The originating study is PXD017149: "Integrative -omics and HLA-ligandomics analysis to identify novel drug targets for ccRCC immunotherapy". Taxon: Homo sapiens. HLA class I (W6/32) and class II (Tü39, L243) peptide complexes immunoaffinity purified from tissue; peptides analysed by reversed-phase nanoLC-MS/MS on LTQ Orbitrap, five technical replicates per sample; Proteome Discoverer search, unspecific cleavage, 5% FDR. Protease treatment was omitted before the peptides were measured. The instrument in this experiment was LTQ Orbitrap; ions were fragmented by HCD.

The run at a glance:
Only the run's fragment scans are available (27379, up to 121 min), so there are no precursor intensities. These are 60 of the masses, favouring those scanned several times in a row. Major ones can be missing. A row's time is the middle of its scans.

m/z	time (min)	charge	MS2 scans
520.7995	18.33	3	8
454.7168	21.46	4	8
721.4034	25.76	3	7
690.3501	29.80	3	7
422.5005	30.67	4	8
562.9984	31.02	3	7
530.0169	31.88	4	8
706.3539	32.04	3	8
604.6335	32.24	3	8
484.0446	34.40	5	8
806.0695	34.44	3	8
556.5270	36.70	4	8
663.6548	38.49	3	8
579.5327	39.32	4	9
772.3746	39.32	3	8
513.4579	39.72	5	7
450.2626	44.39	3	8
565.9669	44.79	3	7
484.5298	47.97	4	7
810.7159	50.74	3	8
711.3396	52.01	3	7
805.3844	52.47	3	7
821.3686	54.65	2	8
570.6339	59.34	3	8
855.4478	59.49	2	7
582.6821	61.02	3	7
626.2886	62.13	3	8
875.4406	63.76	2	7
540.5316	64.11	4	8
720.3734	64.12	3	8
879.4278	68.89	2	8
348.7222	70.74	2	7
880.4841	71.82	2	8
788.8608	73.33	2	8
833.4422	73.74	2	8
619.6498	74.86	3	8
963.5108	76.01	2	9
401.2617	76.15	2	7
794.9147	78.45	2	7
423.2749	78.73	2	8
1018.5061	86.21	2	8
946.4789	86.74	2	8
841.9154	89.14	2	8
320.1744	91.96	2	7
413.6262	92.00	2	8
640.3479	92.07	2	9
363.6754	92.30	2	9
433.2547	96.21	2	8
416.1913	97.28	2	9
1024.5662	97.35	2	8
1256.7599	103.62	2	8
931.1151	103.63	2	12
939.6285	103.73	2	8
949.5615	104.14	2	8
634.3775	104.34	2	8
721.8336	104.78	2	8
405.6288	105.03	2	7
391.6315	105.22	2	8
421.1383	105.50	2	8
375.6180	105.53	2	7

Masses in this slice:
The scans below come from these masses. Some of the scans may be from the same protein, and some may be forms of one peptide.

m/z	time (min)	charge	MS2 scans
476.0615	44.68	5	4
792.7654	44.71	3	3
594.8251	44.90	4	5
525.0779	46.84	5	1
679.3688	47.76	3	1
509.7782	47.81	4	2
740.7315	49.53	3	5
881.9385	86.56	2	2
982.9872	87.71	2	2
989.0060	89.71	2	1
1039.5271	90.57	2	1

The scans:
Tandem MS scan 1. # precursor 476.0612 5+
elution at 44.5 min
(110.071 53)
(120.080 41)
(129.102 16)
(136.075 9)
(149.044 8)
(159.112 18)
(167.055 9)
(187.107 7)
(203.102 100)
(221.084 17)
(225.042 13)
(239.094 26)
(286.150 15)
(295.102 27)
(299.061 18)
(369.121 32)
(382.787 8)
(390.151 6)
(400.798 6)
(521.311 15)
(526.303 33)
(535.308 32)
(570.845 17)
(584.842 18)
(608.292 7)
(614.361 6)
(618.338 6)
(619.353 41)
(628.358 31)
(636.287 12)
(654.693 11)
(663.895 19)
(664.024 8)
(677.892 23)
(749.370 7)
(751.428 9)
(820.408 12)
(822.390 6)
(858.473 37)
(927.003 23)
Shortlist:
  REPKRTLTSVSVFVDHHLAPS, 0.99
Peak assignments:
y(2): 203.102
b(2): 286.150
b(9)²⁺: 535.308
b(10)²⁺: 584.842
b(11)²⁺: 628.358
b(12)²⁺: 677.892
b(13)²⁺: 751.428
b(15)²⁺: 858.473
b(16)²⁺: 927.003
b(16)³⁺: 618.338
b(17)³⁺: 664.024
b(9)-H2O²⁺: 526.303
b(11)-H2O²⁺: 619.353
int SV-CO: 159.112
int SV: 187.107
int DHH: 390.151
Imm-H: 110.071
Imm-F: 120.080

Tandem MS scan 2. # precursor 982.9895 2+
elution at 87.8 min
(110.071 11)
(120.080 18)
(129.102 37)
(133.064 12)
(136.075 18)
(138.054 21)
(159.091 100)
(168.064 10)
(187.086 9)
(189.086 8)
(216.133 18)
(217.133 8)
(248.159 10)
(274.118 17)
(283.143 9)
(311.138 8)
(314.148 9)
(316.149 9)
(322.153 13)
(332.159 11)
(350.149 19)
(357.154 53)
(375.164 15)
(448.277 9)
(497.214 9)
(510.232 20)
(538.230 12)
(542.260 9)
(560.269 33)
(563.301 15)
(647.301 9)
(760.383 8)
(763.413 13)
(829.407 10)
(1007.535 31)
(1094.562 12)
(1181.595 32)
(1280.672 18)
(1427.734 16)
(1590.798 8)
Shortlist:
  TSWYFVSSPFSLDLSKT, 0.99
Peak assignments:
y(2): 248.159
y(4): 448.277
y(5): 563.301
y(7): 763.413
y(9): 1007.535
y(10): 1094.562
y(11): 1181.595
y(12): 1280.672
y(13): 1427.734
y(14): 1590.798
b(2): 189.086
b(3): 375.164
b(4): 538.230
b(3)-H2O: 357.154
a(4): 510.232
int SK: 216.133
int SW: 274.118
int YF-CO: 283.143
int YF: 311.138
int SPF-H2O: 314.148
int SLD: 316.149
int WY-CO: 322.153
int SPF: 332.159
int WY: 350.149
int WYF: 497.214
int PFSLD: 560.269
Imm-F: 120.080
Imm-Y: 136.075
Imm-W: 159.091

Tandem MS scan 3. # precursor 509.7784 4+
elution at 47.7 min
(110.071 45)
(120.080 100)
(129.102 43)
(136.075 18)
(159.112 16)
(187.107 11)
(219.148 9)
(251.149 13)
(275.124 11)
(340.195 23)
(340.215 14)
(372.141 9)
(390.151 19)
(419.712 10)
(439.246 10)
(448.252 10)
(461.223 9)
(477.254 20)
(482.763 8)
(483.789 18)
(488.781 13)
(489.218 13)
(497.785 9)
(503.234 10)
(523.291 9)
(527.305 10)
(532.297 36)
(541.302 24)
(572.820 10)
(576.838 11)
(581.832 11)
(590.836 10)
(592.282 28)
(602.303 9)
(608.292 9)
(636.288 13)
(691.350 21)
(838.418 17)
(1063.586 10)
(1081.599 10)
Shortlist:
  EPKRTLTSVSVFVDHHLA, 0.90
Peak assignments:
y(3): 340.195
y(4): 477.254
y(5): 592.282
y(6): 691.350
y(7): 838.418
y(7)²⁺: 419.712
b(8)-H2O²⁺: 448.252
b(9)-H2O²⁺: 497.785
b(10)-H2O: 1081.599
b(10)-H2O²⁺: 541.302
b(11)-H2O²⁺: 590.836
int SV-CO: 159.112
int SV: 187.107
int HL: 251.149
int HH: 275.124
int DHH: 390.151
int VDHH: 489.218
int DHHL: 503.234
Imm-H: 110.071
Imm-F: 120.080

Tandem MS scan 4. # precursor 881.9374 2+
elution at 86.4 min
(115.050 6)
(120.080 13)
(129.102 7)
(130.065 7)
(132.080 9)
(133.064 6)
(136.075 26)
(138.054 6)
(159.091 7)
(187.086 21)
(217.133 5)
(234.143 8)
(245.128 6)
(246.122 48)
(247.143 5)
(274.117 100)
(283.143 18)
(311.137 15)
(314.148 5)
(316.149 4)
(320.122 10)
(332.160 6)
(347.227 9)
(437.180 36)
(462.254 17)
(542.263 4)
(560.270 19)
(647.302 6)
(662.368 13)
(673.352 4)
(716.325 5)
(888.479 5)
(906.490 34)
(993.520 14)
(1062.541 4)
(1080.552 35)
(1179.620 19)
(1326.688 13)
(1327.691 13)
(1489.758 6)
Shortlist:
  SWYFVSSPFSLDLSK, 0.99
Peak assignments:
y(2): 234.143
y(3): 347.227
y(4): 462.254
y(6): 662.368
y(8): 906.490
y(9): 993.520
y(10): 1080.552
y(11): 1179.620
y(12): 1326.688
y(13): 1489.758
b(2): 274.117
b(3): 437.180
y(1)-H2O: 129.102
y(8)-H2O: 888.479
y(10)-H2O: 1062.541
a(2): 246.122
int PF-CO: 217.133
int PF: 245.128
int FV: 247.143
int YF-CO: 283.143
int YF: 311.137
int SPF-H2O: 314.148
int SLD: 316.149
int SPF: 332.160
int PFSLD: 560.270
int PFSLDL: 673.352
Imm-F: 120.080
Imm-Y: 136.075
Imm-W: 159.091
y(12) M+1: 1327.691

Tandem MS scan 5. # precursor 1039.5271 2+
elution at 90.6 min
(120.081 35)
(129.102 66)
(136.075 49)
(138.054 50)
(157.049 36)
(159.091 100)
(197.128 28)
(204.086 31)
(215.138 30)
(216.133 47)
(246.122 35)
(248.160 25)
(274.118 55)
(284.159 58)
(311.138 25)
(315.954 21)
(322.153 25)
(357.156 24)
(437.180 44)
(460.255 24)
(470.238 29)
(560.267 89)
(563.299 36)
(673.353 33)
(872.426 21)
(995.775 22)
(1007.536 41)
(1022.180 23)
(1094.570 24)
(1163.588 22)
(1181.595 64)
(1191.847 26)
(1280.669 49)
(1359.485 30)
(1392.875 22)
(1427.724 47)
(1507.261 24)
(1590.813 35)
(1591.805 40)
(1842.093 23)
Compared with scan 2, the neutral mass is about 113.08 Da heavier. The peaks in common include that scan's y(2), y(5), y(9), y(10), y(11), y(12), y(13) and y(14).
Shortlist:
  LTSWYFVSSPFSLDLSKT, 0.99
Peak assignments:
y(2): 248.160
y(5): 563.299
y(9): 1007.536
y(10): 1094.570
y(11): 1181.595
y(12): 1280.669
y(13): 1427.724
y(14): 1590.813
b(2): 215.138
y(11)-H2O: 1163.588
b(2)-H2O: 197.128
b(3)-H2O: 284.159
b(4)-H2O: 470.238
int SK: 216.133
int SW-CO: 246.122
int SW: 274.118
int YF: 311.138
int SWY: 437.180
int PFSLD: 560.267
int PFSLDL: 673.353
Imm-F: 120.081
Imm-Y: 136.075
Imm-W: 159.091
y(14) M+1: 1591.805

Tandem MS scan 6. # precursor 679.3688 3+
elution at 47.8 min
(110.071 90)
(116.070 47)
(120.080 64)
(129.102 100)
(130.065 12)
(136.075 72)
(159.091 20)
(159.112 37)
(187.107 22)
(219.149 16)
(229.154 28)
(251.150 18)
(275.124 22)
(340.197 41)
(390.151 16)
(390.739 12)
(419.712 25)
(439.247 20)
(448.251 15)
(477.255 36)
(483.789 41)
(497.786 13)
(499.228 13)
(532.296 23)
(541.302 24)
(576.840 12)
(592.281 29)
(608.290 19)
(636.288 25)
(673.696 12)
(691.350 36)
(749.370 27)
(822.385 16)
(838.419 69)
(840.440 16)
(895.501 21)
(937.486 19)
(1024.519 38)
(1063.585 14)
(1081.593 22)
Same neutral mass as scan 3, at another charge and at about the same time. Shared peaks include scan 3's y(3), y(4), y(5), y(6), y(7) and y(7)²⁺.
Shortlist:
  EPKRTLTSVSVFVDHHLA, 0.90
Peak assignments:
y(3): 340.197
y(4): 477.255
y(5): 592.281
y(6): 691.350
y(7): 838.419
y(7)²⁺: 419.712
y(8): 937.486
y(9): 1024.519
b(8)-H2O: 895.501
b(8)-H2O²⁺: 448.251
b(9)-H2O²⁺: 497.786
b(10)-H2O: 1081.593
b(10)-H2O²⁺: 541.302
b(15)-NH3²⁺: 840.440
parent-NH3³⁺: 673.696
int SV-CO: 159.112
int SV: 187.107
int HL: 251.150
int HH: 275.124
int DHH: 390.151
int FVDH: 499.228
Imm-H: 110.071
Imm-F: 120.080

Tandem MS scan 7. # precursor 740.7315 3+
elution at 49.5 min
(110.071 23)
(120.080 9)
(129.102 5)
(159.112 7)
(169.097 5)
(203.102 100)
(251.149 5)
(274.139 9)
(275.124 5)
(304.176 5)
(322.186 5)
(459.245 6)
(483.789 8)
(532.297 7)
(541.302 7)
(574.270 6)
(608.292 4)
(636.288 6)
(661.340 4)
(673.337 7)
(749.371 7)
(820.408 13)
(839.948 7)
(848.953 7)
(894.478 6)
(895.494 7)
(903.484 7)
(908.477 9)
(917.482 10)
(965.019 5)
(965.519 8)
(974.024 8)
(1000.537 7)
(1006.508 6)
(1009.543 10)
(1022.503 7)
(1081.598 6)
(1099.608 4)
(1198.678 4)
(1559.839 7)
Shortlist:
  EPKRTLTSVSVFVDHHLAPS, 0.90
Peak assignments:
y(2): 203.102
y(3): 274.139
y(6): 661.340
y(9): 1022.503
b(10): 1099.608
b(11): 1198.678
b(14): 1559.839
b(15)²⁺: 848.953
b(16)²⁺: 917.482
b(17)²⁺: 974.024
b(18)²⁺: 1009.543
b(3)-H2O²⁺: 169.097
b(8)-H2O: 895.494
b(10)-H2O: 1081.598
b(10)-H2O²⁺: 541.302
b(15)-H2O²⁺: 839.948
b(16)-H2O²⁺: 908.477
b(17)-H2O²⁺: 965.019
b(17)-NH3²⁺: 965.519
b(18)-H2O²⁺: 1000.537
int HL: 251.149
int HH: 275.124
int HLA: 322.186
int HHLA: 459.245
Imm-H: 110.071
Imm-F: 120.080

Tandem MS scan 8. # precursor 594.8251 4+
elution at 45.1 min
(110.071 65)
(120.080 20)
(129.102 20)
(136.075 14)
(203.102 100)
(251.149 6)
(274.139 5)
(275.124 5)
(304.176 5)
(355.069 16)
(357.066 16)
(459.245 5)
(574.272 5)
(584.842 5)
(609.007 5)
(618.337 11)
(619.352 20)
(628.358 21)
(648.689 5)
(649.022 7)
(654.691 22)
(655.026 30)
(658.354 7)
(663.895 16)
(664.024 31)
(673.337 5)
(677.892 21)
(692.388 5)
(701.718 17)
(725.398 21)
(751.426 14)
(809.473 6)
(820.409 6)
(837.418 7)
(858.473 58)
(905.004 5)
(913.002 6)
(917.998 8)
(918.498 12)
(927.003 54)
Same neutral mass as scan 1, in a different charge state. The peaks in common include scan 1's b(11)²⁺, b(12)²⁺, b(13)²⁺, b(15)²⁺, b(16)²⁺, b(16)³⁺, b(17)³⁺ and y(2).
Shortlist:
  REPKRTLTSVSVFVDHHLAPS, 0.90
Peak assignments:
y(2): 203.102
y(3): 274.139
b(10)²⁺: 584.842
b(11)²⁺: 628.358
b(12)²⁺: 677.892
b(13)²⁺: 751.426
b(15)²⁺: 858.473
b(16)²⁺: 927.003
b(16)³⁺: 618.337
b(17)³⁺: 664.024
b(18)³⁺: 701.718
b(19)³⁺: 725.398
b(11)-H2O²⁺: 619.352
b(16)-H2O²⁺: 917.998
b(16)-NH3²⁺: 918.498
int HL: 251.149
int HH: 275.124
int HHLA: 459.245
Imm-H: 110.071
Imm-F: 120.080

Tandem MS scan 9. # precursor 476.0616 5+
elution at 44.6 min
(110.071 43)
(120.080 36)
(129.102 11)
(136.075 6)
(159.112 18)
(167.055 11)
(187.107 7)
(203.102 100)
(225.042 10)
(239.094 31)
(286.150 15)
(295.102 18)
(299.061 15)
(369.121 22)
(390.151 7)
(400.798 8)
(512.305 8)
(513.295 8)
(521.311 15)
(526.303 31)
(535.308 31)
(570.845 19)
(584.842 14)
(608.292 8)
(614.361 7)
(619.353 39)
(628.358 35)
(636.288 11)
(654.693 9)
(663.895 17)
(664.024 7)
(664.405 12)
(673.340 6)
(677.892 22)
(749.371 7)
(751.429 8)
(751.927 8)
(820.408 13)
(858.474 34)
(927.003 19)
Same neutral mass as scan 8, in a different charge state. Recurring here: scan 8's b(10)²⁺, b(11)²⁺, b(12)²⁺, b(13)²⁺, b(15)²⁺, b(16)²⁺, b(17)³⁺ and y(2).
Shortlist:
  REPKRTLTSVSVFVDHHLAPS, 0.99
Peak assignments:
y(2): 203.102
b(2): 286.150
b(9)²⁺: 535.308
b(10)²⁺: 584.842
b(11)²⁺: 628.358
b(12)²⁺: 677.892
b(13)²⁺: 751.429
b(15)²⁺: 858.474
b(16)²⁺: 927.003
b(17)³⁺: 664.024
b(9)-H2O²⁺: 526.303
b(11)-H2O²⁺: 619.353
int SV-CO: 159.112
int SV: 187.107
int DHH: 390.151
Imm-H: 110.071
Imm-F: 120.080
b(13)²⁺ M+1: 751.927

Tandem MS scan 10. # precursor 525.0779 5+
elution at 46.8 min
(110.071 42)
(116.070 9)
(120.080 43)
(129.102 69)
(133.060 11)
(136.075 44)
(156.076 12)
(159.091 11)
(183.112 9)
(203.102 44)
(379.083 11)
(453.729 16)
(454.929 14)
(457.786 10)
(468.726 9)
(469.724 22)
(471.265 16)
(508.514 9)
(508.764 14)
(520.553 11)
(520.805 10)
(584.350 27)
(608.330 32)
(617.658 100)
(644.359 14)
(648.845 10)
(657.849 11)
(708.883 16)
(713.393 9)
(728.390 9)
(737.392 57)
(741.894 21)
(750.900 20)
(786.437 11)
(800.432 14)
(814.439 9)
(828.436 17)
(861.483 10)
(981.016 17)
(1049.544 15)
Relative to scan 9, the neutral mass is about 245.08 Da heavier. Recurring here: that scan's y(2). Shifted by that mass, divided by the ion's charge: scan 9's b(9)²⁺ to 657.849 (b(11)²⁺ here), b(11)²⁺ to 750.900 (b(13)²⁺ here), b(12)²⁺ to 800.432 (b(14)²⁺ here), b(15)²⁺ to 981.016 (b(17)²⁺ here), b(16)²⁺ to 1049.544 (b(18)²⁺ here).
Shortlist:
  MNREPKRTLTSVSVFVDHHLAPS, 0.90
Peak assignments:
y(2): 203.102
b(11)²⁺: 657.849
b(13)²⁺: 750.900
b(14)²⁺: 800.432
b(17)²⁺: 981.016
b(18)²⁺: 1049.544
b(11)-H2O²⁺: 648.845
b(13)-H2O²⁺: 741.894
Imm-H: 110.071
Imm-F: 120.080

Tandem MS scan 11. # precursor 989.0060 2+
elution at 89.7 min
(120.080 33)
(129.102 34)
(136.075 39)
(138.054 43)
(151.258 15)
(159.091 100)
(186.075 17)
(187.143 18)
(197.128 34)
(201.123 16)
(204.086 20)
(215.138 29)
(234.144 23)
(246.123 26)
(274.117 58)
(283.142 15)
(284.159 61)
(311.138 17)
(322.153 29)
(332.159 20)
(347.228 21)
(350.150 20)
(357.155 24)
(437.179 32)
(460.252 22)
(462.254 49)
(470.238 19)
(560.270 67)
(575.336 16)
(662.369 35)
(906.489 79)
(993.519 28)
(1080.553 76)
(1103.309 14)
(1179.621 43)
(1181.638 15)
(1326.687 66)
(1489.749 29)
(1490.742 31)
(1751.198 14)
Compared with scan 5, the neutral mass is about 101.04 Da lighter. Shared peaks include scan 5's b(2). Shifted by that mass: that scan's y(5) to 462.254 (y(4) here), y(9) to 906.489 (y(8) here), y(10) to 993.519 (y(9) here), y(11) to 1080.553 (y(10) here), y(12) to 1179.621 (y(11) here).
Shortlist:
  LTSWYFVSSPFSLDLSK, 0.99
Peak assignments:
y(2): 234.144
y(3): 347.228
y(4): 462.254
y(5): 575.336
y(6): 662.369
y(8): 906.489
y(9): 993.519
y(10): 1080.553
y(11): 1179.621
y(12): 1326.687
y(13): 1489.749
b(2): 215.138
y(1)-H2O: 129.102
b(2)-H2O: 197.128
b(3)-H2O: 284.159
b(4)-H2O: 470.238
a(2): 187.143
int SL: 201.123
int SW-CO: 246.123
int SW: 274.117
int YF-CO: 283.142
int YF: 311.138
int WY-CO: 322.153
int SPF: 332.159
int WY: 350.150
int SWY: 437.179
int PFSLD: 560.270
Imm-F: 120.080
Imm-Y: 136.075
Imm-W: 159.091
y(13) M+1: 1490.742

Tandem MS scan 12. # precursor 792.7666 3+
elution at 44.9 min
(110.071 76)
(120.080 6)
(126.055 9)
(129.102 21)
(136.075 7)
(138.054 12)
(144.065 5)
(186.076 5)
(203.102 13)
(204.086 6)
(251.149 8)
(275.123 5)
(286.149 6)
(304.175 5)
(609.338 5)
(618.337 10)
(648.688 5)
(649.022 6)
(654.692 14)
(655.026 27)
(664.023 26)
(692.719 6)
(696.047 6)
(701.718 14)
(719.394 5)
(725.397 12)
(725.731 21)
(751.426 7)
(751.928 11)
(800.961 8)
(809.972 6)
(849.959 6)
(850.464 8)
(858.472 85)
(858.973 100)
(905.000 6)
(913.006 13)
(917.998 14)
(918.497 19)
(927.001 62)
Same neutral mass as scan 9, in a different charge state and at about the same time. Shared peaks include scan 9's b(2), b(13)²⁺, b(15)²⁺, b(16)²⁺ and y(2).
Shortlist:
  REPKRTLTSVSVFVDHHLAPS, 0.90
Peak assignments:
y(2): 203.102
b(2): 286.149
b(13)²⁺: 751.426
b(14)²⁺: 800.961
b(15)²⁺: 858.472
b(16)²⁺: 927.001
b(15)-NH3²⁺: 849.959
b(16)-H2O²⁺: 917.998
b(16)-NH3²⁺: 918.497
int HL: 251.149
int HH: 275.123
Imm-H: 110.071
Imm-F: 120.080
b(13)²⁺ M+1: 751.928
b(15)-NH3²⁺ M+1: 850.464
b(15)²⁺ M+1: 858.973

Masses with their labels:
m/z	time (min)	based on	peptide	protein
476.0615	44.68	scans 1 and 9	REPKRTLTSVSVFVDHHLAPS	C4A (or a close relative)
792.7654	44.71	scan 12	REPKRTLTSVSVFVDHHLAPS	C4A (or a close relative)
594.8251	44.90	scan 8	REPKRTLTSVSVFVDHHLAPS	C4A (or a close relative)
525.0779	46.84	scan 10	MNREPKRTLTSVSVFVDHHLAPS	C4A (or a close relative)
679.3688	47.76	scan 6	EPKRTLTSVSVFVDHHLA	C4A (or a close relative)
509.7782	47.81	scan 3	EPKRTLTSVSVFVDHHLA	C4A (or a close relative)
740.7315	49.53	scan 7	EPKRTLTSVSVFVDHHLAPS	C4A (or a close relative)
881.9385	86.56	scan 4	SWYFVSSPFSLDLSK	C4A (or a close relative)
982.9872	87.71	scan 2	TSWYFVSSPFSLDLSKT	C4A (or a close relative)
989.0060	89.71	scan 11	LTSWYFVSSPFSLDLSK	C4A (or a close relative)
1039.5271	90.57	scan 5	LTSWYFVSSPFSLDLSKT	C4A (or a close relative)

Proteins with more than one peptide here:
- Scans 1, 2, 3, 4, 5, 6, 7, 8, 9, 10, 11 and 12: 8 peptides of Complement C4-A (C4A, P0C0L4). These scans cover residues 357-374 and 518-540 of its 1744 residues. Each could also come from a close relative.